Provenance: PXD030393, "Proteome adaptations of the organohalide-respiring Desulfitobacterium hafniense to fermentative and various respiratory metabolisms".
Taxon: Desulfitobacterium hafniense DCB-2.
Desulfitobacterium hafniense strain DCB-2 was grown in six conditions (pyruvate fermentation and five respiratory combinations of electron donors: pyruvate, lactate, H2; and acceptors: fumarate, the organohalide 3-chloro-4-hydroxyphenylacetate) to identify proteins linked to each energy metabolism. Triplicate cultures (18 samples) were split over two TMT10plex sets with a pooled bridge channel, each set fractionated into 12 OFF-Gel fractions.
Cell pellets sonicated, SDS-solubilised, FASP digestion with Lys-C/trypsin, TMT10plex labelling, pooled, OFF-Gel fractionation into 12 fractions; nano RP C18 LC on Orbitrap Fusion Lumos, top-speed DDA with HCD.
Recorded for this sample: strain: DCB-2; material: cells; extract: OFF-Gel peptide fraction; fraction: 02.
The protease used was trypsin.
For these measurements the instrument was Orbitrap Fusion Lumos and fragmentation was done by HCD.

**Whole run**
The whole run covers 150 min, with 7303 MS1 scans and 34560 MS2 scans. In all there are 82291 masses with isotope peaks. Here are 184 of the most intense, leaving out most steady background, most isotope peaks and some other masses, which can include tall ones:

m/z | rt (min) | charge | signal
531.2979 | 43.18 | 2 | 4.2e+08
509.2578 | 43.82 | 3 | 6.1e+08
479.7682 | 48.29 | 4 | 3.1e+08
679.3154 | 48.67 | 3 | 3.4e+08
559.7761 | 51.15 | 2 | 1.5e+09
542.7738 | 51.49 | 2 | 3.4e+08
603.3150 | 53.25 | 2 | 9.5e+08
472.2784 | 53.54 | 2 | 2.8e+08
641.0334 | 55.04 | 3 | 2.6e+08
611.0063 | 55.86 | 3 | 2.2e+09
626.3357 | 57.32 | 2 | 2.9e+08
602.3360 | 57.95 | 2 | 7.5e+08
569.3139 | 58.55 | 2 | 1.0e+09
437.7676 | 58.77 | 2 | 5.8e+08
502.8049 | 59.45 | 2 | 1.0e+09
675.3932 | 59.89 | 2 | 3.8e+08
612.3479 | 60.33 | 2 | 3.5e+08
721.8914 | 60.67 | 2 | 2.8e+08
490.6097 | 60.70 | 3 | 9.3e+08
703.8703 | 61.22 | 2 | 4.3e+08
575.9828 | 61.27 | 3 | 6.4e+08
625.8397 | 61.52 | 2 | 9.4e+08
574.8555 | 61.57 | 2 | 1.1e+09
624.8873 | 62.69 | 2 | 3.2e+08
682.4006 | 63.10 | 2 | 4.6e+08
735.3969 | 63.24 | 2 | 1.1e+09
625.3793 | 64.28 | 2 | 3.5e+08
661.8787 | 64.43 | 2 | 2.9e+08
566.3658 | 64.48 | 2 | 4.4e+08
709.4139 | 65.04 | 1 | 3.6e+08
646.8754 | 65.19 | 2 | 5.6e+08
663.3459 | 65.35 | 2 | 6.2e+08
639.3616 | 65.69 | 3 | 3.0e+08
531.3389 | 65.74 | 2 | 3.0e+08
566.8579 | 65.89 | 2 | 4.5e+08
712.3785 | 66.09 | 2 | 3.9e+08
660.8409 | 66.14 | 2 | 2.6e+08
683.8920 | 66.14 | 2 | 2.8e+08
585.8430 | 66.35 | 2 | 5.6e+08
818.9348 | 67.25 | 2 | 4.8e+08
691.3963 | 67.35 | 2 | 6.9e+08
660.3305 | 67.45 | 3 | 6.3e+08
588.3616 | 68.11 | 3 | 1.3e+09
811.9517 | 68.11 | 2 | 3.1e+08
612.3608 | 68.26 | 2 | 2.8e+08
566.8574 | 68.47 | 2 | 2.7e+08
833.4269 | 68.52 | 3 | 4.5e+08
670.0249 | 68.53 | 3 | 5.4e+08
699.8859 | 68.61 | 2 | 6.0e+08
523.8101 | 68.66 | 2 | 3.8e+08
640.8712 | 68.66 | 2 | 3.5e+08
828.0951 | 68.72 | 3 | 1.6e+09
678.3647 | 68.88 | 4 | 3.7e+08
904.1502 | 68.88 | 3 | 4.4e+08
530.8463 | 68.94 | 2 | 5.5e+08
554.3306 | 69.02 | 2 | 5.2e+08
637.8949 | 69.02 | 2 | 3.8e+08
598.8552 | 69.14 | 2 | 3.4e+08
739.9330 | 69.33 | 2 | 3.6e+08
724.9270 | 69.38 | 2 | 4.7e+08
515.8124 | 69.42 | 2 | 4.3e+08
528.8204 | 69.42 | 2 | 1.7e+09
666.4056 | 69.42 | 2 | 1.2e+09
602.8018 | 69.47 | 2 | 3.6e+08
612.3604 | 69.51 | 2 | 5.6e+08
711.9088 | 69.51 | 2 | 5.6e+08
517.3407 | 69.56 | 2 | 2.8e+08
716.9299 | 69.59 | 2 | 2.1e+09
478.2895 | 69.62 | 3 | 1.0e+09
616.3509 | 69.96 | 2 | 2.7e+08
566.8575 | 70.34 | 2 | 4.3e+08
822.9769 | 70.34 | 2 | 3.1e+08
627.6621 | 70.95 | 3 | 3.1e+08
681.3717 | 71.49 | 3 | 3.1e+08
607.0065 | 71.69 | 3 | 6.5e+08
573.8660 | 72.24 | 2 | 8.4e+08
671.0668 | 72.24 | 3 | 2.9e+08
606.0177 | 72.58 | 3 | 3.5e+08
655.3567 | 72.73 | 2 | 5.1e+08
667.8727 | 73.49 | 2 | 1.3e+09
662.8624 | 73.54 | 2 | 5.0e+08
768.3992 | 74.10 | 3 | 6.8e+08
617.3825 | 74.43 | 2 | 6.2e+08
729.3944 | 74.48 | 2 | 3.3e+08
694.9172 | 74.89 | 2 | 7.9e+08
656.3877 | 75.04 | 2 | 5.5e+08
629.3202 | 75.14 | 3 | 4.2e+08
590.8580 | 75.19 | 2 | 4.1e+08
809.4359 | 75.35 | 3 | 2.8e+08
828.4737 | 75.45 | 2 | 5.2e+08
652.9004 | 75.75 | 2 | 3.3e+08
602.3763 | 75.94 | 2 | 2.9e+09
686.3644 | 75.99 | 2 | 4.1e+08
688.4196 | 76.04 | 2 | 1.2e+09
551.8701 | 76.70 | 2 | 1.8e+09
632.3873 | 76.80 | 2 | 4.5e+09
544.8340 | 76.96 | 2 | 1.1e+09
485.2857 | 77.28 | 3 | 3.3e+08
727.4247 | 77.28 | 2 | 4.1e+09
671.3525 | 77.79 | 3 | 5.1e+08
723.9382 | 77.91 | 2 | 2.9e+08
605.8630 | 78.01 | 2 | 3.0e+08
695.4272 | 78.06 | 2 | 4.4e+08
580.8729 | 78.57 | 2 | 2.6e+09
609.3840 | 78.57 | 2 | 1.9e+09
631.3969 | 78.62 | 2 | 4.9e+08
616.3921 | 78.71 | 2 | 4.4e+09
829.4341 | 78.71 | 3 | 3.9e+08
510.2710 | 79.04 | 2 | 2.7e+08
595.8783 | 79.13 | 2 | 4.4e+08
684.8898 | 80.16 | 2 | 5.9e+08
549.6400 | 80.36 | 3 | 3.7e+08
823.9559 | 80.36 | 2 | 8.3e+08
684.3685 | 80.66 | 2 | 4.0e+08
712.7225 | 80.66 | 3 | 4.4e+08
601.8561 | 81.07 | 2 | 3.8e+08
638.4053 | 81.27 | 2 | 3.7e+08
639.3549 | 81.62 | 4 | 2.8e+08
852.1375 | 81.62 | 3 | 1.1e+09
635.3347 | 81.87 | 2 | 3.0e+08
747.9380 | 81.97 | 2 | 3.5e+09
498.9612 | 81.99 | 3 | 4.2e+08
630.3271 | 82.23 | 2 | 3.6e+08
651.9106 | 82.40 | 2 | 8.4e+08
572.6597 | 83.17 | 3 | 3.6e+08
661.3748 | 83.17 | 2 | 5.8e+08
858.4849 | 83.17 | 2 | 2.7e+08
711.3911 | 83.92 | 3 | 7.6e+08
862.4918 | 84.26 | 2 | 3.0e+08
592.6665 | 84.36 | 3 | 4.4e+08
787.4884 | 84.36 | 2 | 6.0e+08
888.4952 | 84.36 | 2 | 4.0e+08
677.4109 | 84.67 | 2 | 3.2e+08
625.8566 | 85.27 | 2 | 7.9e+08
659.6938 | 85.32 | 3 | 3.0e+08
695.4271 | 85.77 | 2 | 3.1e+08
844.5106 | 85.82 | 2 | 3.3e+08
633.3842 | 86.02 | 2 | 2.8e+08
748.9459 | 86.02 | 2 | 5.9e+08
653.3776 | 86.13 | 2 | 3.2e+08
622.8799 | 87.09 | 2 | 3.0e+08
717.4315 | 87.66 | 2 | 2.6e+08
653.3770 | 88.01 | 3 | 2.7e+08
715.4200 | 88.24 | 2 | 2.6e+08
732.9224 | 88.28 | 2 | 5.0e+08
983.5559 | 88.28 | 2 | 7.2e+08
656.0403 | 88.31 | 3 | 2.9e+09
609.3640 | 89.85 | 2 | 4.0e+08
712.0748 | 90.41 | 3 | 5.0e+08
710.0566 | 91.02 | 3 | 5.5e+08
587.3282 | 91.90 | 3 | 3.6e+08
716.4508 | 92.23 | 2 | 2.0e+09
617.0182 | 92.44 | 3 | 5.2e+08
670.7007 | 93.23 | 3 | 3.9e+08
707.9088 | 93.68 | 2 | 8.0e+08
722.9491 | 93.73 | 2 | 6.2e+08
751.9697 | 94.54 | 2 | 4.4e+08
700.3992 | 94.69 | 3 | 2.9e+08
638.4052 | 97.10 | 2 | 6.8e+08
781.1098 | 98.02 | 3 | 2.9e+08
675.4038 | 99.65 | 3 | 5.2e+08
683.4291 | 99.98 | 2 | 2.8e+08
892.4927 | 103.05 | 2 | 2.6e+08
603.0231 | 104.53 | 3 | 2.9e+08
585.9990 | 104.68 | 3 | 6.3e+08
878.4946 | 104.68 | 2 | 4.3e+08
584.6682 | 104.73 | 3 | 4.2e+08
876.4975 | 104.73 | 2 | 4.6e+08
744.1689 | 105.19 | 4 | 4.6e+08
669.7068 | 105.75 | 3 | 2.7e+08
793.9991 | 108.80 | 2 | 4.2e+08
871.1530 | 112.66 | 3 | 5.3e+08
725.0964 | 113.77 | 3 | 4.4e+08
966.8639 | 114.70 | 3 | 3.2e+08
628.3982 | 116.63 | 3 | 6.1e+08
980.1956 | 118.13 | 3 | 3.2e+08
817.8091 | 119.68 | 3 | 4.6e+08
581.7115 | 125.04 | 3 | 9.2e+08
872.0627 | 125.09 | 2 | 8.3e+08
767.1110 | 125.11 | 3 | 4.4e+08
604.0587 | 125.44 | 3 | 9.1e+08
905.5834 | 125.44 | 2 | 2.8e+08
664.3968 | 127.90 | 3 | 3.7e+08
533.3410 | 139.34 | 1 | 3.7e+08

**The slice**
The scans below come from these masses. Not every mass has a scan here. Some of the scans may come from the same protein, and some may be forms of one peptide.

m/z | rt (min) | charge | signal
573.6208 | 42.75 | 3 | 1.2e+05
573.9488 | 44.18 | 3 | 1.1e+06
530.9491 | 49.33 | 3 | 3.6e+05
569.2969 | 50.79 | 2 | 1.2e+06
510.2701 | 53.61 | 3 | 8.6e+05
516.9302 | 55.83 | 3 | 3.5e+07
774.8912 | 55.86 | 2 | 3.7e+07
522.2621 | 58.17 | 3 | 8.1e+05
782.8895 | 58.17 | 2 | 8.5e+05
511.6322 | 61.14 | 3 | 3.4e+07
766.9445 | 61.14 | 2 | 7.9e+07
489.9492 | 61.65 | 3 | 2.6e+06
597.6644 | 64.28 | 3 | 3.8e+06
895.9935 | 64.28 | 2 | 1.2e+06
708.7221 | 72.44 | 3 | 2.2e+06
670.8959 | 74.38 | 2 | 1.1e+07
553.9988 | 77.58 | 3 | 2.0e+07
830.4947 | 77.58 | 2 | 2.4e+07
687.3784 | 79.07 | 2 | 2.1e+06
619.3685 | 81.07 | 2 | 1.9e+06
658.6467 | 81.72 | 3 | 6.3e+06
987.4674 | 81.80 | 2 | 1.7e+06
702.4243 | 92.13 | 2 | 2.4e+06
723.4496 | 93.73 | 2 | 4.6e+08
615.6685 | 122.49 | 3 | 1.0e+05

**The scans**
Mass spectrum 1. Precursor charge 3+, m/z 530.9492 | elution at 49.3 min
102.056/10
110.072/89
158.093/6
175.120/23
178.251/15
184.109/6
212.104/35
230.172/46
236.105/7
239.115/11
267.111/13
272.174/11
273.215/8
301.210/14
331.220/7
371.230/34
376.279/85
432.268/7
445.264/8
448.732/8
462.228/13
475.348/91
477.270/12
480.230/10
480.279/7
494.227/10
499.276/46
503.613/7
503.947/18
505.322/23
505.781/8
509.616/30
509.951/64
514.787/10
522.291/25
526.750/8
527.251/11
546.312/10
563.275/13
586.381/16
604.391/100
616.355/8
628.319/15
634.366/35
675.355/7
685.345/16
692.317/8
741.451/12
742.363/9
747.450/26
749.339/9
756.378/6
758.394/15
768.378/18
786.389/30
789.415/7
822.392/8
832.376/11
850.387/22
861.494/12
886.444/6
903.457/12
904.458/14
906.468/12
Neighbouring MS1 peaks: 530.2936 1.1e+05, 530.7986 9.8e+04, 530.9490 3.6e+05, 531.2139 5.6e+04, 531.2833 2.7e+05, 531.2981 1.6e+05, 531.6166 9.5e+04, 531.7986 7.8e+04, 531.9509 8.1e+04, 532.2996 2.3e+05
Candidate sequences:
#1 [TMT6plex]-AM[Oxidation]N[Deamidated]EGTHEVK[TMT6plex], almost certain
Assigned peaks: 102.056 is Imm-E, 110.072 is Imm-H, 230.172 is intact tag, 239.115 is internal TH, 267.111 is internal HE, 273.215 is a1+, 301.210 is b1+, 371.230 is y4++, 376.279 is y1+, 475.348 is y2+, 494.227 is b7++, 499.276 is b3-CH4SO+, 505.781 is y7-H2O++, 509.616 is prec-CH4SO+++, 514.787 is y7++, 563.275 is b3+, 586.381 is y3-H2O+, 604.391 is y3+, 628.319 is b4-CH4SO+, 685.345 is b5-CH4SO+, 692.317 is b4+, 741.451 is y4+, 749.339 is b5+, 786.389 is b6-CH4SO+, 822.392 is a6+, 832.376 is b6-H2O+, 850.387 is b6+

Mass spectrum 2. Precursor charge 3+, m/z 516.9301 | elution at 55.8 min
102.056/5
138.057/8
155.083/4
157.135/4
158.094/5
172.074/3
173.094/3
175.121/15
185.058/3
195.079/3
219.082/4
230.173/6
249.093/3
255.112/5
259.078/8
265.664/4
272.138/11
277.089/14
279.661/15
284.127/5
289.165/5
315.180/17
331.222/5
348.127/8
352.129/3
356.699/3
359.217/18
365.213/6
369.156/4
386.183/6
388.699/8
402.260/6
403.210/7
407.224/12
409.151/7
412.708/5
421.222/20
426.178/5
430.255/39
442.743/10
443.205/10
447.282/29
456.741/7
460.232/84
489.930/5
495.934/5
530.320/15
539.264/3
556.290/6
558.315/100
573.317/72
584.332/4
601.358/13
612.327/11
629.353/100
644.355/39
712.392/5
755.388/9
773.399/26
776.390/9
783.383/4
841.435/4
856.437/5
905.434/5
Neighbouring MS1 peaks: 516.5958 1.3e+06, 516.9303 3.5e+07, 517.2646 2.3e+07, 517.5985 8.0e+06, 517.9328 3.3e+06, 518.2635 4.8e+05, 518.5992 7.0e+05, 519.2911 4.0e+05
Candidate sequences:
#1 [TMT6plex]-EAQAM[Oxidation]EALGNNR, almost certain
Assigned peaks: 102.056 is Imm-E, 158.094 is y1-NH3+, 172.074 is internal GN, 175.121 is y1+, 219.082 is internal AM[Oxidation], 230.173 is intact tag, 249.093 is internal M[Oxidation]E-CO, 259.078 is internal M[Oxidation]E-H2O, 272.138 is y2-NH3+, 277.089 is internal M[Oxidation]E, 289.165 is y2+, 331.222 is a1+, 348.127 is internal AM[Oxidation]E, 359.217 is b1+, 386.183 is y3-NH3+, 402.260 is a2+, 403.210 is y3+, 430.255 is b2+, 443.205 is y4-NH3+, 460.232 is y4+, 530.320 is a3+, 556.290 is y5-NH3+, 558.315 is b3+, 573.317 is y5+, 601.358 is a4+, 612.327 is b4-NH3+, 629.353 is b4+, 644.355 is y6+, 712.392 is b5-CH4SO+, 755.388 is y7-H2O+, 773.399 is y7+, 776.390 is b5+, 841.435 is b6-CH4SO+, 856.437 is y8-CH4SO+, 905.434 is b6+

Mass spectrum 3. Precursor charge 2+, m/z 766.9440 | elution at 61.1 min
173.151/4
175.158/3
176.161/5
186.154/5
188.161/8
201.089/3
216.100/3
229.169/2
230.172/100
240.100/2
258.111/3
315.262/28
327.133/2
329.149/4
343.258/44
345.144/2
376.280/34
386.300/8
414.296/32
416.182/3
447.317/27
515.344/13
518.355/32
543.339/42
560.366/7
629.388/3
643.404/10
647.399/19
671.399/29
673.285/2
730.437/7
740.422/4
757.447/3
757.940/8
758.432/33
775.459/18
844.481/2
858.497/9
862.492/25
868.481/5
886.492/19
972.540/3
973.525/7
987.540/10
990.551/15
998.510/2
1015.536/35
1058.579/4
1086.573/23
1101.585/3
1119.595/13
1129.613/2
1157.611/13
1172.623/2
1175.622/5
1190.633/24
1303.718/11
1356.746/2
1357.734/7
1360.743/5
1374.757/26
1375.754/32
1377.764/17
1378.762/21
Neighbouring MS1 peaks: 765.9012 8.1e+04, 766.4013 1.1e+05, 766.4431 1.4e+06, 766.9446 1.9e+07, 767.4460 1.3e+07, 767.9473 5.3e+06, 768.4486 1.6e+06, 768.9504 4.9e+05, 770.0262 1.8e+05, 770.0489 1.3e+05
Candidate sequences:
#1 [TMT6plex]-LAEQSQEAAK[TMT6plex], almost certain
Assigned peaks: 201.089 is internal AE, 216.100 is internal QS, 230.172 is intact tag, 240.100 is internal EQ-H2O, 258.111 is internal EQ, 315.262 is a1+, 327.133 is internal EQS-H2O, 329.149 is internal AEQ, 343.258 is b1+, 345.144 is internal EQS, 376.280 is y1+, 386.300 is a2+, 414.296 is b2+, 416.182 is internal AEQS, 447.317 is y2+, 515.344 is a3+, 518.355 is y3+, 543.339 is b3+, 629.388 is y4-H2O+, 643.404 is a4+, 647.399 is y4+, 671.399 is b4+, 730.437 is a5+, 740.422 is b5-H2O+, 757.447 is y5-H2O+, 757.940 is prec-H2O++, 758.432 is b5+, 775.459 is y5+, 844.481 is y6-H2O+, 858.497 is a6+, 862.492 is y6+, 868.481 is b6-H2O+, 886.492 is b6+, 972.540 is y7-H2O+, 973.525 is y7-NH3+, 987.540 is a7+, 990.551 is y7+, 998.510 is b7-NH3+, 1015.536 is b7+, 1058.579 is a8+, 1086.573 is b8+, 1101.585 is y8-H2O+, 1119.595 is y8+, 1129.613 is a9+, 1157.611 is b9+, 1172.623 is y9-H2O+, 1190.633 is y9+

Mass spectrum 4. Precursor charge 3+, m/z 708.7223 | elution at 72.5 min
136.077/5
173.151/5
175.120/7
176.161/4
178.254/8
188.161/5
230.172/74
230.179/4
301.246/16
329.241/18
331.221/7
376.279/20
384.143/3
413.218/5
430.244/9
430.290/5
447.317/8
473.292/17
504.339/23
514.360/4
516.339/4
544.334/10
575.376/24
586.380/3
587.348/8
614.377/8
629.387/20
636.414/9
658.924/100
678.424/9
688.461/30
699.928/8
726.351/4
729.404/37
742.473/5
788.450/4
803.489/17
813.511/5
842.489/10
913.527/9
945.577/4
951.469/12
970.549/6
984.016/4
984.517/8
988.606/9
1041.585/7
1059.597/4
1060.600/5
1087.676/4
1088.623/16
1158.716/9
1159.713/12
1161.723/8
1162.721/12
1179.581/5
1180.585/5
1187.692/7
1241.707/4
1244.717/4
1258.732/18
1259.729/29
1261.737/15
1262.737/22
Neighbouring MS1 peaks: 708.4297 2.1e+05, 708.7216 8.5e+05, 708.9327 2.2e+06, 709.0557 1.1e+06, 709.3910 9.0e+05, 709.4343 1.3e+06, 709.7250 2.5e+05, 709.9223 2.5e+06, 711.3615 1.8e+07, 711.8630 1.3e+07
Candidate sequences:
#1 [TMT6plex]-TVNYEDLDTGK[TMT6plex]PGTR, highly likely
Assigned peaks: 136.077 is Imm-Y, 175.120 is y1+, 230.172 is intact tag, 331.221 is b1+, 413.218 is y4-NH3+, 430.244 is y4+, 430.290 is b2+, 473.292 is y7++, 516.339 is a3+, 544.334 is b3+, 587.348 is y9++, 945.577 is y7+, 951.469 is b6+, 1060.600 is y8+, 1179.581 is b8+, 1180.585 is b8+ iso1

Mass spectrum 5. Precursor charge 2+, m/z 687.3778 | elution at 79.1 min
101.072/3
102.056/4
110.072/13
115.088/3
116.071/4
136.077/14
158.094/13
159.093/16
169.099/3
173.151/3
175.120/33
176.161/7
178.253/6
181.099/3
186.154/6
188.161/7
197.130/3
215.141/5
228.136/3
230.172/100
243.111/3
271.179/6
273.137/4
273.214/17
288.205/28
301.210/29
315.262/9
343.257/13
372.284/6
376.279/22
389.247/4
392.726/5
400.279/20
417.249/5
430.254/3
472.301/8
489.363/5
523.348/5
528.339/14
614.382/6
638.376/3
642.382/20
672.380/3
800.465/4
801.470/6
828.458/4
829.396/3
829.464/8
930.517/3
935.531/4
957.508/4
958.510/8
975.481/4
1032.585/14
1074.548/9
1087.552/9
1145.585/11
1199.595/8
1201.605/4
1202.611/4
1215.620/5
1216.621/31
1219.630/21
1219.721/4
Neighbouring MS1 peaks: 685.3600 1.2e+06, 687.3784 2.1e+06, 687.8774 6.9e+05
Candidate sequences:
#1 [TMT6plex]-AVQNWEELR, almost certain
Assigned peaks: 101.072 is Imm-Q, 102.056 is Imm-E, 158.094 is y1-NH3+, 159.093 is Imm-W, 175.120 is y1+, 230.172 is intact tag, 271.179 is y2-NH3+, 273.214 is a1+, 288.205 is y2+, 301.210 is b1+, 372.284 is a2+, 400.279 is b2+, 417.249 is y3+, 528.339 is b3+, 642.382 is b4+, 800.465 is a5+, 828.458 is b5+, 829.396 is y6-NH3+, 957.508 is b6+

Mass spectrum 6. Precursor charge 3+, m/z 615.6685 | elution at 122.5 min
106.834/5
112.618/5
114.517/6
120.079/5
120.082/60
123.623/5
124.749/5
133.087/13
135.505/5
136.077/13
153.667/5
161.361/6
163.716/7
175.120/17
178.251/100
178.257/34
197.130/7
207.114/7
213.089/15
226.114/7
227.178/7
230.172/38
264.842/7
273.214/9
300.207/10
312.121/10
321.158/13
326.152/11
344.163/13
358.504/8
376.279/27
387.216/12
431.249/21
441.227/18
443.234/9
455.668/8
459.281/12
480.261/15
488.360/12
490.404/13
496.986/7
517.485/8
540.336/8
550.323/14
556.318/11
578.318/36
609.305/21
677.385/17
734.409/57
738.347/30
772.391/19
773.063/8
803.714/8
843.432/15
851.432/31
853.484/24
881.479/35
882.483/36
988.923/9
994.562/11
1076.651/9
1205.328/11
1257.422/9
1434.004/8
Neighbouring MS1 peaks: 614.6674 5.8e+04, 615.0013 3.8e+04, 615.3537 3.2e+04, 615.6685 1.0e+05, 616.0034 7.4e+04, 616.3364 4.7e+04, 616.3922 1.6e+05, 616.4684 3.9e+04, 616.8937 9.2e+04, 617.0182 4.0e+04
Candidate sequences:
#1 [TMT6plex]-SNFVGFLLEEAAYR, almost certain
Assigned peaks: 120.082 is Imm-F, 136.077 is Imm-Y, 175.120 is y1+, 230.172 is intact tag, 321.158 is y2-NH3+, 431.249 is b2+, 480.261 is y4+, 550.323 is a3+, 578.318 is b3+, 609.305 is y5+, 677.385 is b4+, 734.409 is b5+, 738.347 is y6+, 851.432 is y7+, 853.484 is a6+, 881.479 is b6+, 882.483 is b6+ iso1, 994.562 is b7+

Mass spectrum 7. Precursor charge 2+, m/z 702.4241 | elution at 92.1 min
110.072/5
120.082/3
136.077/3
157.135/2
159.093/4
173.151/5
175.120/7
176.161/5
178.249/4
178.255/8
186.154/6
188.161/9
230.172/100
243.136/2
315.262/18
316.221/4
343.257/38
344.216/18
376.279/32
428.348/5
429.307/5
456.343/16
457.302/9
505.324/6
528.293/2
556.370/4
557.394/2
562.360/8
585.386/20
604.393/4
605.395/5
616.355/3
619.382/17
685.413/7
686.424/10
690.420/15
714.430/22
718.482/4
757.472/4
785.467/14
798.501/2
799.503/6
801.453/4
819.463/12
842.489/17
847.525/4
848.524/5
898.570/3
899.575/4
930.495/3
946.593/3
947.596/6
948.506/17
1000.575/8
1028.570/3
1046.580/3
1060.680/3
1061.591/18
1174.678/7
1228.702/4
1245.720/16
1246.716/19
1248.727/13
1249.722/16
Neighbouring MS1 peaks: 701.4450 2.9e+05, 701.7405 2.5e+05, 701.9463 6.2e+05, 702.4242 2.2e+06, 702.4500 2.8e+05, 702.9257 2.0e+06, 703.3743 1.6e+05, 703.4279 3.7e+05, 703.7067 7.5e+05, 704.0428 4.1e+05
Candidate sequences:
#1 [TMT6plex]-LIEEAGWK[TMT6plex], almost certain
Assigned peaks: 159.093 is Imm-W, 230.172 is intact tag, 243.136 is internal IE, 315.262 is a1+, 343.257 is b1+, 376.279 is y1+, 428.348 is a2+, 456.343 is b2+, 557.394 is a3+, 562.360 is y2+, 585.386 is b3+, 619.382 is y3+, 690.420 is y4+, 714.430 is b4+, 757.472 is a5+, 785.467 is b5+, 801.453 is y5-H2O+, 819.463 is y5+, 842.489 is b6+, 930.495 is y6-H2O+, 948.506 is y6+, 1000.575 is a7+, 1028.570 is b7+, 1061.591 is y7+
Likely also present: [TMT6plex]-NIVEIVEK[TMT6plex] (2+), giving 457.302 is b2+, 505.324 is y2+, 556.370 is b3+, 604.393 is y3+, 685.413 is b4+, 798.501 is b5+

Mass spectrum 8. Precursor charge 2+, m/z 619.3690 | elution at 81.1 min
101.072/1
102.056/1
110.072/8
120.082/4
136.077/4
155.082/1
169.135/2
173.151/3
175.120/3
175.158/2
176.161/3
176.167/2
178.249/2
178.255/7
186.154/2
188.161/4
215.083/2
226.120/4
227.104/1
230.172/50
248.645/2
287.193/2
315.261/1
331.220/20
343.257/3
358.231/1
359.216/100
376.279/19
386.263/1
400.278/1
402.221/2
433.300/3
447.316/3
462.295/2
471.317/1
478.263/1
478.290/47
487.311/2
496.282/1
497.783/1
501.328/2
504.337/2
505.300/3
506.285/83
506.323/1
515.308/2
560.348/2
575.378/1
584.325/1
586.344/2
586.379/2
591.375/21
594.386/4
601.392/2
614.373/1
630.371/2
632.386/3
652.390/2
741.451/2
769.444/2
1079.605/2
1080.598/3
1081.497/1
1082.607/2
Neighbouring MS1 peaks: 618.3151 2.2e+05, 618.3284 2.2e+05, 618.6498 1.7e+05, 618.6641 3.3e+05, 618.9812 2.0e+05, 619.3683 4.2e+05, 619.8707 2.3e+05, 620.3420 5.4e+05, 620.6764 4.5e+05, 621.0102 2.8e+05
Candidate sequences:
#1 [TMT6plex]-GLDAEFK[TMT6plex], less likely
Assigned peaks: 102.056 is Imm-E, 120.082 is Imm-F, 230.172 is intact tag, 287.193 is b1+, 376.279 is y1+, 400.278 is b2+, 487.311 is a3+, 506.323 is y2-NH3+, 515.308 is b3+, 586.344 is b4+, 652.390 is y3+

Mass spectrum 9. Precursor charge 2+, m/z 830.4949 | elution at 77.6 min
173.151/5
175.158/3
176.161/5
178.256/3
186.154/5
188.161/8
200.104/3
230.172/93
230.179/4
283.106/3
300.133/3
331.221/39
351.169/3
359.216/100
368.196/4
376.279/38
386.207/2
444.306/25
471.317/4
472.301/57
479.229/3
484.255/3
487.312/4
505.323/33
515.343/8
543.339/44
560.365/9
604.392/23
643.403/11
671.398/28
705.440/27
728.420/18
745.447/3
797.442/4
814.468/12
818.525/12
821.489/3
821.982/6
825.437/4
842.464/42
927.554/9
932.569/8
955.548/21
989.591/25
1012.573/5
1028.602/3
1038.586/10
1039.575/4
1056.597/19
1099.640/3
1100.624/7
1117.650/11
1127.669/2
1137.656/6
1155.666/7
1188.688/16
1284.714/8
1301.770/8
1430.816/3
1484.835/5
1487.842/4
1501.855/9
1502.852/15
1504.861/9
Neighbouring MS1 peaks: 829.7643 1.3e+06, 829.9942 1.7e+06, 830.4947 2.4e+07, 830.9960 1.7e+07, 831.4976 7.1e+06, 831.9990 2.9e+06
Candidate sequences:
#1 [TMT6plex]-EIAQGNLTVEK[TMT6plex], almost certain
Assigned peaks: 200.104 is internal AQ, 230.172 is intact tag, 300.133 is internal QGN, 331.221 is a1+, 359.216 is b1+, 376.279 is y1+, 386.207 is internal GNLT, 444.306 is a2+, 472.301 is b2+, 487.312 is y2-H2O+, 505.323 is y2+, 515.343 is a3+, 543.339 is b3+, 604.392 is y3+, 643.403 is a4+, 671.398 is b4+, 705.440 is y4+, 728.420 is b5+, 814.468 is a6+, 818.525 is y5+, 821.489 is prec-H2O++, 821.982 is prec-NH3++, 825.437 is b6-NH3+, 842.464 is b6+, 927.554 is a7+, 932.569 is y6+, 955.548 is b7+, 989.591 is y7+, 1028.602 is a8+, 1038.586 is b8-H2O+, 1039.575 is b8-NH3+, 1056.597 is b8+, 1099.640 is y8-H2O+, 1100.624 is y8-NH3+, 1117.650 is y8+, 1127.669 is a9+, 1137.656 is b9-H2O+, 1155.666 is b9+, 1188.688 is y9+, 1284.714 is b10+, 1301.770 is y10+

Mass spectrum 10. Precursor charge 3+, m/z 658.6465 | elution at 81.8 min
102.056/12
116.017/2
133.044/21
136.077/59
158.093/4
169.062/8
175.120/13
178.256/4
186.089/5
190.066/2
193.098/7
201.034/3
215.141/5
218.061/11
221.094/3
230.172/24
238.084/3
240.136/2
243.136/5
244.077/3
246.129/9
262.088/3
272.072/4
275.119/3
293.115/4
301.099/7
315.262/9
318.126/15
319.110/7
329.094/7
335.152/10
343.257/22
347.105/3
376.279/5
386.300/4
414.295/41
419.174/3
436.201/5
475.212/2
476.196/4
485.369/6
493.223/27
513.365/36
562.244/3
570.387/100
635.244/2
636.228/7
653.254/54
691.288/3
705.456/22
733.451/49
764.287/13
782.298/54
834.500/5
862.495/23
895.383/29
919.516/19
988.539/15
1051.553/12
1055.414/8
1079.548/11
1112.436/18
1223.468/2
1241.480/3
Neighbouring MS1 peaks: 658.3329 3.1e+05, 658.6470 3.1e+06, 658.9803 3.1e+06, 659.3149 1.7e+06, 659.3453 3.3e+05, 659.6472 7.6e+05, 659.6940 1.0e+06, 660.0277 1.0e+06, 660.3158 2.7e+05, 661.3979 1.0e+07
Candidate sequences:
#1 [TMT6plex]-IAVGYEGC[Carbamidomethyl]LEC[Carbamidomethyl]GTC[Carbamidomethyl]R, almost certain
Assigned peaks: 102.056 is Imm-E, 133.044 is Imm-C(cam), 136.077 is Imm-Y, 158.093 is y1-NH3+, 175.120 is y1+, 190.066 is internal GC[Carbamidomethyl]-CO, 193.098 is internal GY-CO, 215.141 is internal LE-CO, 218.061 is internal GC[Carbamidomethyl], 221.094 is internal GY, 230.172 is intact tag, 243.136 is internal LE, 244.077 is internal TC[Carbamidomethyl]-H2O, 262.088 is internal TC[Carbamidomethyl], 293.115 is internal YE, 301.099 is internal C[Carbamidomethyl]GT-H2O, 315.262 is a1+, 318.126 is y2-NH3+, 319.110 is internal C[Carbamidomethyl]GT, 329.094 is internal EGC[Carbamidomethyl]-H2O, 335.152 is y2+, 343.257 is b1+, 347.105 is internal EGC[Carbamidomethyl], 386.300 is a2+, 414.295 is b2+, 419.174 is y3-NH3+, 436.201 is y3+, 475.212 is y4-H2O+, 476.196 is y4-NH3+, 485.369 is a3+, 493.223 is y4+, 513.365 is b3+, 570.387 is b4+, 635.244 is y5-H2O+, 636.228 is y5-NH3+, 653.254 is y5+, 705.456 is a5+, 733.451 is b5+, 764.287 is y6-H2O+, 782.298 is y6+, 834.500 is a6+, 862.495 is b6+, 895.383 is y7+, 919.516 is b7+, 1051.553 is a8+, 1055.414 is y8+, 1079.548 is b8+, 1112.436 is y9+, 1223.468 is y10-H2O+, 1241.480 is y10+

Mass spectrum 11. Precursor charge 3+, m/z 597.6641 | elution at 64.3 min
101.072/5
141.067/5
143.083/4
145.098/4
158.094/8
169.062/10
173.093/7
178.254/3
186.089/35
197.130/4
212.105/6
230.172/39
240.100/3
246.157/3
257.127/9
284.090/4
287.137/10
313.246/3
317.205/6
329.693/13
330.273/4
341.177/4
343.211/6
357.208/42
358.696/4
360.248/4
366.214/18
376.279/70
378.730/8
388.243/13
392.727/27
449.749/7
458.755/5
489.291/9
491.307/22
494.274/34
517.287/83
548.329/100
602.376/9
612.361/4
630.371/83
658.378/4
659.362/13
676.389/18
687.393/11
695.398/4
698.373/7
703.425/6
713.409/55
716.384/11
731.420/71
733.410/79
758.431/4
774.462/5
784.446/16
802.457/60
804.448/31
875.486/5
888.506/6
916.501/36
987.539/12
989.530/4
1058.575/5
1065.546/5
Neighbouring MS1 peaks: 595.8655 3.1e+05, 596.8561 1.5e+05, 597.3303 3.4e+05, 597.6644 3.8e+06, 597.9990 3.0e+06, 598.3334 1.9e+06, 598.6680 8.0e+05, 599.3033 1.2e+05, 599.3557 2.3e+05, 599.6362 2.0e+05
Candidate sequences:
#1 [TMT6plex]-SAELTANAAGQGDK[TMT6plex], almost certain
Assigned peaks: 101.072 is Imm-Q, 143.083 is internal AA, 145.098 is internal TA-CO, 158.094 is internal AN-CO, 173.093 is internal TA, 186.089 is internal AN, 230.172 is intact tag, 246.157 is y2++, 257.127 is internal ANA, 287.137 is internal TAN, 317.205 is b1+, 329.693 is y4-H2O++, 358.696 is y5-NH3++, 360.248 is a2+, 376.279 is y1+, 388.243 is b2+, 489.291 is a3+, 491.307 is y2+, 517.287 is b3+, 548.329 is y3+, 602.376 is a4+, 612.361 is b4-H2O+, 630.371 is b4+, 658.378 is y4-H2O+, 659.362 is y4-NH3+, 676.389 is y4+, 703.425 is a5+, 713.409 is b5-H2O+, 716.384 is y5-NH3+, 731.420 is b5+, 733.410 is y5+, 774.462 is a6+, 784.446 is b6-H2O+, 802.457 is b6+, 804.448 is y6+, 875.486 is y7+, 888.506 is a7+, 916.501 is b7+, 987.539 is b8+, 989.530 is y8+, 1058.575 is b9+

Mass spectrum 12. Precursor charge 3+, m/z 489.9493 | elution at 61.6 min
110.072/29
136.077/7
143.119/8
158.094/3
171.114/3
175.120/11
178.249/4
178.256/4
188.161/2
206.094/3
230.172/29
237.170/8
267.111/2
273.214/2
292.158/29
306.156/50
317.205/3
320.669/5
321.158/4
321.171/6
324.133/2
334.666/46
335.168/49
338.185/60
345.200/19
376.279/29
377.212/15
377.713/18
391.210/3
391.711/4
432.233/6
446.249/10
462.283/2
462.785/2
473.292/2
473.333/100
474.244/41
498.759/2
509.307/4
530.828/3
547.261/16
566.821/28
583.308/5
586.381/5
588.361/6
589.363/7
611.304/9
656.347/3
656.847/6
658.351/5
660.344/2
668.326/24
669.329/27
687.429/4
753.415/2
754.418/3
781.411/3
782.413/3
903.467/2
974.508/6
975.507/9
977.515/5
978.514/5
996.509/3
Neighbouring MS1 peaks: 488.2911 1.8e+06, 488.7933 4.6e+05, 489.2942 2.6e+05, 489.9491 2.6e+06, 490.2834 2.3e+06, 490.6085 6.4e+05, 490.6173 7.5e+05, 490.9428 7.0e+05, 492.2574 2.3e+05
Candidate sequences:
#1 [TMT6plex]-DEHGIVDPK[TMT6plex], almost certain
Assigned peaks: 110.072 is Imm-H, 143.119 is internal GI-CO, 171.114 is internal GI, 230.172 is intact tag, 237.170 is y2++, 267.111 is internal EH, 306.156 is b3++, 317.205 is a1+, 324.133 is internal EHG, 334.666 is b4++, 345.200 is b1+, 376.279 is y1+, 391.210 is b5++, 446.249 is a2+, 473.333 is y2+, 474.244 is b2+, 583.308 is a3+, 588.361 is y3+, 611.304 is b3+, 668.326 is b4+, 687.429 is y4+, 753.415 is a5+, 781.411 is b5+

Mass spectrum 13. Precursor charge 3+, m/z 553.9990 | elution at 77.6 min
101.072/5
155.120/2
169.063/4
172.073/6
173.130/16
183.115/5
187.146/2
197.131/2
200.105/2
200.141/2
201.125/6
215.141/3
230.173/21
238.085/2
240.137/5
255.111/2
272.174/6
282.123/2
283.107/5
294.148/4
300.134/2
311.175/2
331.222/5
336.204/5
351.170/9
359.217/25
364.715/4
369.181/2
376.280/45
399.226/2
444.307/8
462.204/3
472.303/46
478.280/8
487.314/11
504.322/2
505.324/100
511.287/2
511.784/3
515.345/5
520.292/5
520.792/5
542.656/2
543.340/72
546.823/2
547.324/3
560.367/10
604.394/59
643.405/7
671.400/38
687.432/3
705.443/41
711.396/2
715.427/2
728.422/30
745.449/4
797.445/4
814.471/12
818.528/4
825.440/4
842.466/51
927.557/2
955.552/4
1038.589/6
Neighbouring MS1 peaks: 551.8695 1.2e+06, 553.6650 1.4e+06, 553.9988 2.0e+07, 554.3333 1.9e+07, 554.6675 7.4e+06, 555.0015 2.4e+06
The same neutral mass as scan 9, in a different charge state and at about the same time. Shared peaks include that scan's b5+, b6+, b7+, y1+, y2+, y3+, y4+ and y5+.
Candidate sequences:
#1 [TMT6plex]-EIAQGNLTVEK[TMT6plex], almost certain
Assigned peaks: 101.072 is Imm-Q, 172.073 is internal GN, 173.130 is internal TV-CO, 183.115 is internal TV-H2O, 187.146 is internal LT-CO, 197.131 is internal LT-H2O, 200.105 is internal AQ, 201.125 is internal TV, 215.141 is internal LT, 230.173 is intact tag, 300.134 is internal QGN, 331.222 is a1+, 359.217 is b1+, 376.280 is y1+, 444.307 is a2+, 472.303 is b2+, 487.314 is y2-H2O+, 505.324 is y2+, 515.345 is a3+, 543.340 is b3+, 604.394 is y3+, 643.405 is a4+, 671.400 is b4+, 687.432 is y4-H2O+, 705.443 is y4+, 711.396 is b5-NH3+, 728.422 is b5+, 814.471 is a6+, 818.528 is y5+, 825.440 is b6-NH3+, 842.466 is b6+, 927.557 is a7+, 955.552 is b7+, 1038.589 is b8-H2O+

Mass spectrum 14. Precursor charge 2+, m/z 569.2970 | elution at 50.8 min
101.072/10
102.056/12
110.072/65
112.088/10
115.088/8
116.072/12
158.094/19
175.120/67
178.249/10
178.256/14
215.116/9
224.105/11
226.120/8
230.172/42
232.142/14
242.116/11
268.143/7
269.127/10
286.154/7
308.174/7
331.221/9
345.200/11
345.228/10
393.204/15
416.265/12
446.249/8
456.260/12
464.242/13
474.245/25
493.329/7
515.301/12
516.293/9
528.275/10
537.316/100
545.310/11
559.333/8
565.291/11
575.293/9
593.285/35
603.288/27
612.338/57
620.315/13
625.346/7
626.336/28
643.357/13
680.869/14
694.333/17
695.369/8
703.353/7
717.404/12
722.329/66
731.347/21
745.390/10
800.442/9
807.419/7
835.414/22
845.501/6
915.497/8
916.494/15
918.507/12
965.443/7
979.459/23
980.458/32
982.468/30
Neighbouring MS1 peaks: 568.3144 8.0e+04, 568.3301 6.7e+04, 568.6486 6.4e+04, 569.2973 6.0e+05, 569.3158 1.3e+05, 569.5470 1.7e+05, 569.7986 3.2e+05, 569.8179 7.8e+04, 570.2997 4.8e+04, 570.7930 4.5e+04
Candidate sequences:
#1 [TMT6plex]-M[Dioxidation]AEELQR, highly likely
Assigned peaks: 101.072 is Imm-Q, 102.056 is Imm-E, 112.088 is Imm-R-NH3, 158.094 is y1-NH3+, 175.120 is y1+, 230.172 is intact tag, 286.154 is y2-NH3+, 393.204 is b1+, 416.265 is y3+, 464.242 is b2+, 545.310 is y4+, 565.291 is a3+, 593.285 is b3+, 694.333 is a4+, 722.329 is b4+, 745.390 is y6+, 807.419 is a5+, 835.414 is b5+

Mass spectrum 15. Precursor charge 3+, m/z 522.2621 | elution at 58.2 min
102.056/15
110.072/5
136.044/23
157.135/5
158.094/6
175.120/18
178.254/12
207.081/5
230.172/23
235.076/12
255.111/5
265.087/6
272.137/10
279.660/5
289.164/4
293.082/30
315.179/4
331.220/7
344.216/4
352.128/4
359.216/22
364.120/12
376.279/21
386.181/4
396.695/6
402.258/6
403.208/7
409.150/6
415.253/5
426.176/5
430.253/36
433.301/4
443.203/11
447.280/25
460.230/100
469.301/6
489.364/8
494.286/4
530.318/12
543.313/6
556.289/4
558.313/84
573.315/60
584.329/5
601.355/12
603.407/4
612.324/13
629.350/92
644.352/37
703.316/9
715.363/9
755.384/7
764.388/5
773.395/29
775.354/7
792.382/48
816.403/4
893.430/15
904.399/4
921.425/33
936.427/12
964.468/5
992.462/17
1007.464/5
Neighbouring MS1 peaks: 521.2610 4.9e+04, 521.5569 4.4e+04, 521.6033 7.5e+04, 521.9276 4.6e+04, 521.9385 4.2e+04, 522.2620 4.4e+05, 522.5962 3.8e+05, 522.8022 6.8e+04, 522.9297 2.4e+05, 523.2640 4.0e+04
Compared with scan 2, this peptide measures about 16.00 Da heavier. The peaks in common include that scan's b4+, y1+, y2+, y3+, y4+, y5+, y6+ and y7+. Shifted by that mass: scan 2's b5+ to 792.382, b6+ to 921.425.
Candidate sequences:
#1 [TMT6plex]-EAQAM[Dioxidation]EALGNNR, highly likely
Assigned peaks: 102.056 is Imm-E, 158.094 is y1-NH3+, 175.120 is y1+, 207.081 is internal AM[Dioxidation]-CO, 230.172 is intact tag, 235.076 is internal AM[Dioxidation], 265.087 is internal M[Dioxidation]E-CO, 272.137 is y2-NH3+, 289.164 is y2+, 293.082 is internal M[Dioxidation]E, 331.220 is a1+, 359.216 is b1+, 364.120 is internal AM[Dioxidation]E, 386.181 is y3-NH3+, 402.258 is a2+, 403.208 is y3+, 430.253 is b2+, 443.203 is y4-NH3+, 460.230 is y4+, 530.318 is a3+, 556.289 is y5-NH3+, 558.313 is b3+, 573.315 is y5+, 601.355 is a4+, 612.324 is b4-NH3+, 629.350 is b4+, 644.352 is y6+, 755.384 is y7-H2O+, 764.388 is a5+, 773.395 is y7+, 775.354 is b5-NH3+, 792.382 is b5+, 893.430 is a6+, 904.399 is b6-NH3+, 921.425 is b6+, 936.427 is y8+, 964.468 is a7+, 992.462 is b7+, 1007.464 is y9+

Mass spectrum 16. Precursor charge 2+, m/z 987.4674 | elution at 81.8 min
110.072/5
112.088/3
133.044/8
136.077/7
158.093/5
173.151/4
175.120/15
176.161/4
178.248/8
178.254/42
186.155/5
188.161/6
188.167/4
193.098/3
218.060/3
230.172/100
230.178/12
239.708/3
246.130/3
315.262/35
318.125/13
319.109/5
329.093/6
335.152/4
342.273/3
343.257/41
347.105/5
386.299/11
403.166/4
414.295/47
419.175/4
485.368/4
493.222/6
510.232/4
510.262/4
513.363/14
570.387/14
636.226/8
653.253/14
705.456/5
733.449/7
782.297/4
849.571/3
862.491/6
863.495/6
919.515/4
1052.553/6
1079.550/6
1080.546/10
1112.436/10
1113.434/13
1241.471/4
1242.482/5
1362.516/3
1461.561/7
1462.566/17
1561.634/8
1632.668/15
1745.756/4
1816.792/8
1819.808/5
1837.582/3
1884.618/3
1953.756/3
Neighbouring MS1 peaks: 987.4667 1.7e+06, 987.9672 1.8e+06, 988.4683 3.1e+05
The same neutral mass as scan 10, in a different charge state and at about the same time. Recurring here: that scan's b8+, y1+, y2+, y4+, y5+, y6+, y9+ and y10+.
Candidate sequences:
#1 [TMT6plex]-IAVGYEGC[Carbamidomethyl]LEC[Carbamidomethyl]GTC[Carbamidomethyl]R, almost certain
Assigned peaks: 112.088 is Imm-R-NH3, 133.044 is Imm-C(cam), 136.077 is Imm-Y, 158.093 is y1-NH3+, 175.120 is y1+, 218.060 is internal GC[Carbamidomethyl], 230.172 is intact tag, 315.262 is a1+, 318.125 is y2-NH3+, 319.109 is internal C[Carbamidomethyl]GT, 329.093 is internal EGC[Carbamidomethyl]-H2O, 335.152 is y2+, 343.257 is b1+, 347.105 is internal EGC[Carbamidomethyl], 386.299 is a2+, 403.166 is internal C[Carbamidomethyl]LE, 414.295 is b2+, 419.175 is y3-NH3+, 485.368 is a3+, 493.222 is y4+, 513.363 is b3+, 570.387 is b4+, 636.226 is y5-NH3+, 653.253 is y5+, 705.456 is a5+, 733.449 is b5+, 782.297 is y6+, 862.491 is b6+, 863.495 is b6+ iso1, 919.515 is b7+, 1079.550 is b8+, 1112.436 is y9+, 1113.434 is y9+ iso1, 1241.471 is y10+, 1242.482 is y10+ iso1, 1461.561 is y12+

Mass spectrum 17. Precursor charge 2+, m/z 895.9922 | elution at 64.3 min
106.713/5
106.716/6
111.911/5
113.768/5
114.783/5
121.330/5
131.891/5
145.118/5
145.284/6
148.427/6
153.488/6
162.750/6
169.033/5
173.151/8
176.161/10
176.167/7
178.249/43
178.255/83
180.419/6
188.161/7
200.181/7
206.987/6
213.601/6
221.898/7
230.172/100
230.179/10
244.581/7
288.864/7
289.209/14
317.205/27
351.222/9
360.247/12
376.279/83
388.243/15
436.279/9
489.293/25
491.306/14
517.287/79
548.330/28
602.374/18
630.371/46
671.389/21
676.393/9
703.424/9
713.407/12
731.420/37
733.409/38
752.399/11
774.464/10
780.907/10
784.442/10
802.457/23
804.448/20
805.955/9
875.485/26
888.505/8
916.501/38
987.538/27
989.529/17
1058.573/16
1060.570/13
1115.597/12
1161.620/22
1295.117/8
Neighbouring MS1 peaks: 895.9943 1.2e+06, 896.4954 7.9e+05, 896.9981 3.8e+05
The same neutral mass as scan 11, in a different charge state and at about the same time. Recurring here: scan 11's y1+, y2+, y3+, y4+, y5+, y6+, y7+ and y8+.
Candidate sequences:
#1 [TMT6plex]-SAELTANAAGQGDK[TMT6plex], almost certain
Assigned peaks: 230.172 is intact tag, 289.209 is a1+, 317.205 is b1+, 360.247 is a2+, 376.279 is y1+, 388.243 is b2+, 489.293 is a3+, 491.306 is y2+, 517.287 is b3+, 548.330 is y3+, 602.374 is a4+, 630.371 is b4+, 676.393 is y4+, 703.424 is a5+, 713.407 is b5-H2O+, 731.420 is b5+, 733.409 is y5+, 774.464 is a6+, 784.442 is b6-H2O+, 802.457 is b6+, 804.448 is y6+, 875.485 is y7+, 888.505 is a7+, 916.501 is b7+, 987.538 is b8+, 989.529 is y8+, 1058.573 is b9+, 1060.570 is y9+, 1115.597 is b10+, 1161.620 is y10+

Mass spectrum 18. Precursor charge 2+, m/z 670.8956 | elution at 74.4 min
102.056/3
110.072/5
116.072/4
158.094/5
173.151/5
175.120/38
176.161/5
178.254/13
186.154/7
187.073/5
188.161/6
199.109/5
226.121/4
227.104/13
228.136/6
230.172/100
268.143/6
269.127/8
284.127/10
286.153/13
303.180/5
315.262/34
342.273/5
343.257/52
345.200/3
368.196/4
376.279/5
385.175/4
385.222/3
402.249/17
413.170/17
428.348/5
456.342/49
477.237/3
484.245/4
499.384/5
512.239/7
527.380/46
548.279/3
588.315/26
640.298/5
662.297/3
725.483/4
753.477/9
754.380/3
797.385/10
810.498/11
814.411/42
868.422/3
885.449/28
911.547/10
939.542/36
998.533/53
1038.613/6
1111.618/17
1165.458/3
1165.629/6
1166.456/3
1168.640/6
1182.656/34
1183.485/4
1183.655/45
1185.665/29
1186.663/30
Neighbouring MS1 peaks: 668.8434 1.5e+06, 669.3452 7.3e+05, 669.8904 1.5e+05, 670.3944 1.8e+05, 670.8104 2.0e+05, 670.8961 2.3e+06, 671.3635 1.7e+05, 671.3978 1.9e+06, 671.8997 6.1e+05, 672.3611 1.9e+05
Candidate sequences:
#1 [TMT6plex]-ILAPEGEVQR, almost certain
Assigned peaks: 102.056 is Imm-E, 158.094 is y1-NH3+, 175.120 is y1+, 187.073 is internal EG, 199.109 is internal PE-CO, 227.104 is internal PE, 228.136 is internal VQ, 230.172 is intact tag, 284.127 is internal PEG, 286.153 is y2-NH3+, 303.180 is y2+, 315.262 is a1+, 343.257 is b1+, 385.222 is y3-NH3+, 402.249 is y3+, 413.170 is internal PEGE, 428.348 is a2+, 456.342 is b2+, 499.384 is a3+, 512.239 is internal PEGEV, 527.380 is b3+, 588.315 is y5+, 640.298 is internal PEGEVQ, 725.483 is a5+, 753.477 is b5+, 797.385 is y7-NH3+, 810.498 is b6+, 814.411 is y7+, 868.422 is y8-NH3+, 885.449 is y8+, 911.547 is a7+, 939.542 is b7+, 998.533 is y9+, 1038.613 is b8+

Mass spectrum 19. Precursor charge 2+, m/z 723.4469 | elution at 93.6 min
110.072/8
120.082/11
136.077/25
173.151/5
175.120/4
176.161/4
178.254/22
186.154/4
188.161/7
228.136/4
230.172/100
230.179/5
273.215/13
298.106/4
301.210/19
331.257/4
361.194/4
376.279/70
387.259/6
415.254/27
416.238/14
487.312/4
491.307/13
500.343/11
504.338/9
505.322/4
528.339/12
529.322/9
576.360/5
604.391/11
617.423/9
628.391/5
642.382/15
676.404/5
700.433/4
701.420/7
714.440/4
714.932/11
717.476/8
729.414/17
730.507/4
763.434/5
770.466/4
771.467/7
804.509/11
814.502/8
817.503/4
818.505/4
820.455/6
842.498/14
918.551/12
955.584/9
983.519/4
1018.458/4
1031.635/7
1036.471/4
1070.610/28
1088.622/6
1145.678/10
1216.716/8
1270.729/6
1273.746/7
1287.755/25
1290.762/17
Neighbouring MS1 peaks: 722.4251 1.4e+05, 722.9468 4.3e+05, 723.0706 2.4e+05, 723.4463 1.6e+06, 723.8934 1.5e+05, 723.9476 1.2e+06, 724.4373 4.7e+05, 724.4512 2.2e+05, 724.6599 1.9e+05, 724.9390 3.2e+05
Candidate sequences:
#1 [TMT6plex]-ANLNSLLDK[TMT6plex], almost certain
Assigned peaks: 228.136 is internal NL, 230.172 is intact tag, 273.215 is a1+, 301.210 is b1+, 376.279 is y1+, 387.259 is a2+, 415.254 is b2+, 491.307 is y2+, 500.343 is a3+, 528.339 is b3+, 604.391 is y3+, 642.382 is b4+, 701.420 is a5+, 714.440 is prec-H2O++, 714.932 is prec-NH3++, 717.476 is y4+, 729.414 is b5+, 804.509 is y5+, 814.502 is a6+, 842.498 is b6+, 918.551 is y6+, 955.584 is b7+, 1031.635 is y7+, 1070.610 is b8+, 1145.678 is y8+

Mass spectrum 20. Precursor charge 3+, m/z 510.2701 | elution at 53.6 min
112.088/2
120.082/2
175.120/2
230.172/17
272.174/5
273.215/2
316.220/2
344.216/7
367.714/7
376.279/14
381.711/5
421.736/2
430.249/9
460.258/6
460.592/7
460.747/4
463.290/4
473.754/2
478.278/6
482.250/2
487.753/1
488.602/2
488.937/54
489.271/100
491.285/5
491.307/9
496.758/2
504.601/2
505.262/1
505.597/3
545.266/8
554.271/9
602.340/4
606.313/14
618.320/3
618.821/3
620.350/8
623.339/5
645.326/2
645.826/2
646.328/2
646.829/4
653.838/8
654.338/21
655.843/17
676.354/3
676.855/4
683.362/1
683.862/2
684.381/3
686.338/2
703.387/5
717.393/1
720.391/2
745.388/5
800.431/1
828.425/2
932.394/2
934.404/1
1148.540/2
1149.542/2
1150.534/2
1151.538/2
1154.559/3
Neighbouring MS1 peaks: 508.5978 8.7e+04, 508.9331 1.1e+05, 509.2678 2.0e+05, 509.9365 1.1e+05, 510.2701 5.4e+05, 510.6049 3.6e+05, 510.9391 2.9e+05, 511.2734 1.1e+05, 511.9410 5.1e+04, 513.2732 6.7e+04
Candidate sequences:
#1 [TMT6plex]-NFDRM[Oxidation]EDK[TMT6plex], almost certain
Assigned peaks: 112.088 is Imm-R-NH3, 120.082 is Imm-F, 230.172 is intact tag, 316.220 is a1+, 344.216 is b1+, 376.279 is y1+, 381.711 is b4++, 463.290 is a2+, 488.937 is prec-CH4SO+++, 491.285 is b2+, 491.307 is y2+, 602.340 is y3-H2O+, 606.313 is b3+, 620.350 is y3+, 703.387 is y4-CH4SO+, 745.388 is b4-NH3+

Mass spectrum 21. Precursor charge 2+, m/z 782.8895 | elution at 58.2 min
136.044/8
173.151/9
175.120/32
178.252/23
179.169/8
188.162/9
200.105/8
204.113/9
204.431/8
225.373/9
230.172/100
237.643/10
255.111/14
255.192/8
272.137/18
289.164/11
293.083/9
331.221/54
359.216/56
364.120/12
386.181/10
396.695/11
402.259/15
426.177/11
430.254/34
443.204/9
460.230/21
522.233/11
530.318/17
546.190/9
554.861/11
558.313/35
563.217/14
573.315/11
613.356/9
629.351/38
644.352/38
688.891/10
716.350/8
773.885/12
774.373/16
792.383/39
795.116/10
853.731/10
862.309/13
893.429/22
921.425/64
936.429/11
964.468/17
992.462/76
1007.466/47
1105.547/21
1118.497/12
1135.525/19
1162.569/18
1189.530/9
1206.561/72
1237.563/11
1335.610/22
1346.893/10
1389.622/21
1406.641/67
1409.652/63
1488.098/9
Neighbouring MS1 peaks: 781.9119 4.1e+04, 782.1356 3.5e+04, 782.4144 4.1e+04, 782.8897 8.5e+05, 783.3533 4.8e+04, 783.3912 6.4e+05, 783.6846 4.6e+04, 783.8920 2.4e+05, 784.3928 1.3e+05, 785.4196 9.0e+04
Same neutral mass as scan 15, in a different charge state and at about the same time. Recurring here: scan 15's b7+, y1+, y2+, y4+, y5+, y6+, y8+ and y9+.
Candidate sequences:
#1 [TMT6plex]-EAQAM[Dioxidation]EALGNNR, highly likely
Assigned peaks: 175.120 is y1+, 200.105 is internal AQ, 230.172 is intact tag, 272.137 is y2-NH3+, 289.164 is y2+, 293.083 is internal M[Dioxidation]E, 331.221 is a1+, 359.216 is b1+, 364.120 is internal AM[Dioxidation]E, 386.181 is y3-NH3+, 402.259 is a2+, 430.254 is b2+, 443.204 is y4-NH3+, 460.230 is y4+, 530.318 is a3+, 558.313 is b3+, 573.315 is y5+, 629.351 is b4+, 644.352 is y6+, 773.885 is prec-H2O++, 774.373 is prec-NH3++, 792.383 is b5+, 893.429 is a6+, 921.425 is b6+, 936.429 is y8+, 964.468 is a7+, 992.462 is b7+, 1007.466 is y9+, 1105.547 is b8+, 1118.497 is y10-NH3+, 1135.525 is y10+, 1162.569 is b9+, 1189.530 is y11-NH3+, 1206.561 is y11+

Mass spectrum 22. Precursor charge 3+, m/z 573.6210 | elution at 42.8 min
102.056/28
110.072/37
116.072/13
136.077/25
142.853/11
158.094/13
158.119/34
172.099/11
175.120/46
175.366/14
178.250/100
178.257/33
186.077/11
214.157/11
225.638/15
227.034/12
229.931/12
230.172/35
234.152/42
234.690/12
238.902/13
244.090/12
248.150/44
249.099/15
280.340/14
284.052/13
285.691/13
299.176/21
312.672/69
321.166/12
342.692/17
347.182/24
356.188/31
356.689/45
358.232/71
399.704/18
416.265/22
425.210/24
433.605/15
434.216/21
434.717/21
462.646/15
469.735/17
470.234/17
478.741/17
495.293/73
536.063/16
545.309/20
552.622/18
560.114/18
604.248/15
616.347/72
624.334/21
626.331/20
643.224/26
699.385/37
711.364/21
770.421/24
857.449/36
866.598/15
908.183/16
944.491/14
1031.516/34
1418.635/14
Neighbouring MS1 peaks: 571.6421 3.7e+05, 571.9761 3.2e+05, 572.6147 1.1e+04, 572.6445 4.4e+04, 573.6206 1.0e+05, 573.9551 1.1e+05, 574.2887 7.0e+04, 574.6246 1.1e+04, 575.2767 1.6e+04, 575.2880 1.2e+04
Candidate sequences:
#1 [TMT6plex]-QHESSSAM[Oxidation]AEQLR, almost certain
Assigned peaks: 102.056 is Imm-E, 110.072 is Imm-H, 158.094 is y1-NH3+, 175.120 is y1+, 230.172 is intact tag, 248.150 is b2++, 312.672 is b3++, 347.182 is b4-H2O++, 356.188 is b4++, 358.232 is b1+, 399.704 is b5++, 416.265 is y3+, 434.216 is b6-H2O++, 434.717 is b6-H2O++ iso1, 469.735 is b7-H2O++, 470.234 is b7-H2O++ iso1, 478.741 is b7++, 495.293 is b2+, 545.309 is y4+, 616.347 is y5+, 624.334 is b3+, 699.385 is y6-CH4SO+, 711.364 is b4+, 770.421 is y7-CH4SO+, 857.449 is y8-CH4SO+, 944.491 is y9-CH4SO+, 1031.516 is y10-CH4SO+

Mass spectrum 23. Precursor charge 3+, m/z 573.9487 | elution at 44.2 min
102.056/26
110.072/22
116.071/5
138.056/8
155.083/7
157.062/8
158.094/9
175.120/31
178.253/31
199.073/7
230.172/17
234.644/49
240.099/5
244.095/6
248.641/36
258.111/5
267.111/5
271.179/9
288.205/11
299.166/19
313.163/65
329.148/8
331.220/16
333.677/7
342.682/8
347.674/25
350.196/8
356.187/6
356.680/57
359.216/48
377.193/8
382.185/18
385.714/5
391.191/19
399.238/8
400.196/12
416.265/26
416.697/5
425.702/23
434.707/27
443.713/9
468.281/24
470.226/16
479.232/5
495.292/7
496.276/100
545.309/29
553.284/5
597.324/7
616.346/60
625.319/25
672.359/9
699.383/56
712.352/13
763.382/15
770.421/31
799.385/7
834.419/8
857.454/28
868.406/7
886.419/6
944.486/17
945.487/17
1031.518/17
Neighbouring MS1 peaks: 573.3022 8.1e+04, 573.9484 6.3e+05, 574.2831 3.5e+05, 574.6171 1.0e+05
Compared with scan 22, this peptide measures about 0.98 Da heavier. Recurring here: scan 22's y1+, y3+, y4+ and y5+. Shifted by that mass, divided by the ion's charge: that scan's b1+ to 359.216, b2+ to 496.276, b2++ to 248.641, b3+ to 625.319, b3++ to 313.163.
Candidate sequences:
#1 [TMT6plex]-Q[Deamidated]HESSSAM[Oxidation]AEQLR, almost certain
Assigned peaks: 102.056 is Imm-E, 110.072 is Imm-H, 158.094 is y1-NH3+, 175.120 is y1+, 230.172 is intact tag, 240.099 is internal EQ-H2O, 248.641 is b2++, 258.111 is internal EQ, 267.111 is internal HE, 271.179 is y2-NH3+, 288.205 is y2+, 313.163 is b3++, 329.148 is internal AEQ, 331.220 is a1+, 347.674 is b4-H2O++, 356.680 is b4++, 359.216 is b1+, 391.191 is b5-H2O++, 399.238 is y3-NH3+, 400.196 is b5++, 416.265 is y3+, 434.707 is b6-H2O++, 443.713 is b6++, 468.281 is a2+, 470.226 is b7-H2O++, 479.232 is b7++, 496.276 is b2+, 545.309 is y4+, 597.324 is a3+, 616.346 is y5+, 625.319 is b3+, 699.383 is y6-CH4SO+, 712.352 is b4+, 763.382 is y6+, 770.421 is y7-CH4SO+, 799.385 is b5+, 834.419 is y7+, 857.454 is y8-CH4SO+, 868.406 is b6-H2O+, 886.419 is b6+, 944.486 is y9-CH4SO+, 945.487 is y9-CH4SO+ iso1, 1031.518 is y10-CH4SO+

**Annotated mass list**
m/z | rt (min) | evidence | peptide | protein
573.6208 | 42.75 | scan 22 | [TMT6plex]-QHESSSAM[Oxidation]AEQLR | Phage shock protein A, PspA (B8G2I5)
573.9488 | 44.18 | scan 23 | [TMT6plex]-Q[Deamidated]HESSSAM[Oxidation]AEQLR | Phage shock protein A, PspA (B8G2I5)
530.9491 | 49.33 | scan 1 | [TMT6plex]-AM[Oxidation]N[Deamidated]EGTHEVK[TMT6plex] | Methyl-accepting chemotaxis sensory transducer (B8FS10)
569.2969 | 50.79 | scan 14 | [TMT6plex]-M[Dioxidation]AEELQR | Methyl-accepting chemotaxis sensory transducer (B8FS10)
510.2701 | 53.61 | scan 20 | [TMT6plex]-NFDRM[Oxidation]EDK[TMT6plex] | Phage shock protein A, PspA (B8G2I5)
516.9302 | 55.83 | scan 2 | [TMT6plex]-EAQAM[Oxidation]EALGNNR | Phage shock protein A, PspA (B8G2I5)
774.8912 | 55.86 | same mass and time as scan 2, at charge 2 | [TMT6plex]-EAQAM[Oxidation]EALGNNR | Phage shock protein A, PspA (B8G2I5)
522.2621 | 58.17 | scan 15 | [TMT6plex]-EAQAM[Dioxidation]EALGNNR | Phage shock protein A, PspA (B8G2I5)
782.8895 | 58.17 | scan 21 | [TMT6plex]-EAQAM[Dioxidation]EALGNNR | Phage shock protein A, PspA (B8G2I5)
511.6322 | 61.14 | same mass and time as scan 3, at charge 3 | [TMT6plex]-LAEQSQEAAK[TMT6plex] | Methyl-accepting chemotaxis sensory transducer (B8FS10)
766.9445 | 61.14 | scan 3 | [TMT6plex]-LAEQSQEAAK[TMT6plex] | Methyl-accepting chemotaxis sensory transducer (B8FS10)
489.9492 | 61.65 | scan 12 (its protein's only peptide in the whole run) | [TMT6plex]-DEHGIVDPK[TMT6plex] | Type I phosphodiesterase/nucleotide pyrophosphatase (B8FV45) (rests on one peptide)
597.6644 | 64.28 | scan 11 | [TMT6plex]-SAELTANAAGQGDK[TMT6plex] | Methyl-accepting chemotaxis sensory transducer (B8FS10)
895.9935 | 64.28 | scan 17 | [TMT6plex]-SAELTANAAGQGDK[TMT6plex] | Methyl-accepting chemotaxis sensory transducer (B8FS10)
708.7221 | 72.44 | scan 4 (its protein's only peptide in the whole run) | [TMT6plex]-TVNYEDLDTGK[TMT6plex]PGTR | Ethanolamine utilization protein EutQ (B8G0F2) (rests on one peptide)
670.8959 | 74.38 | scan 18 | [TMT6plex]-ILAPEGEVQR | murB
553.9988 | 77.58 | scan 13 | [TMT6plex]-EIAQGNLTVEK[TMT6plex] | Methyl-accepting chemotaxis sensory transducer (B8FS10)
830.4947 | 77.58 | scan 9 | [TMT6plex]-EIAQGNLTVEK[TMT6plex] | Methyl-accepting chemotaxis sensory transducer (B8FS10)
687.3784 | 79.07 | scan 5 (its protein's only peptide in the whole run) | [TMT6plex]-AVQNWEELR | rlmN (rests on one peptide)
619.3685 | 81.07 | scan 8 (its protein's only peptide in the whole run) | [TMT6plex]-GLDAEFK[TMT6plex] (only a guess) | ABC transporter domain-containing protein (Q24QQ2), if the peptide is right (rests on one peptide)
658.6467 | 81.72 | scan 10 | [TMT6plex]-IAVGYEGC[Carbamidomethyl]LEC[Carbamidomethyl]GTC[Carbamidomethyl]R | Ferredoxin-like protein (B8FX78)
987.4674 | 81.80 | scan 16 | [TMT6plex]-IAVGYEGC[Carbamidomethyl]LEC[Carbamidomethyl]GTC[Carbamidomethyl]R | Ferredoxin-like protein (B8FX78)
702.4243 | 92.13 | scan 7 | [TMT6plex]-LIEEAGWK[TMT6plex] | murB
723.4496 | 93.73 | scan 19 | [TMT6plex]-ANLNSLLDK[TMT6plex] | Phage shock protein A, PspA (B8G2I5)
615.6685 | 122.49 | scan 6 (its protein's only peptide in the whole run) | [TMT6plex]-SNFVGFLLEEAAYR | cbiD (rests on one peptide)

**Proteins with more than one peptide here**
- Scans 1, 3, 9, 11, 13, 14 and 17: 5 peptides of Methyl-accepting chemotaxis sensory transducer (Dhaf_2112, B8FS10). These scans cover residues 228-238, 341-354, 432-441, 460-469 and 558-564 of its 571 residues.
- Scans 2, 15, 19, 20, 21, 22 and 23: 4 peptides of Phage shock protein A, PspA (Dhaf_3317, B8G2I5). These scans cover residues 13-21, 72-83, 107-119 and 167-174 of its 222 residues.
- Scans 7 and 18: 2 peptides of UDP-N-acetylenolpyruvoylglucosamine reductase (murB, B8FT55). These scans cover residues 147-156 and 229-236 of its 293 residues.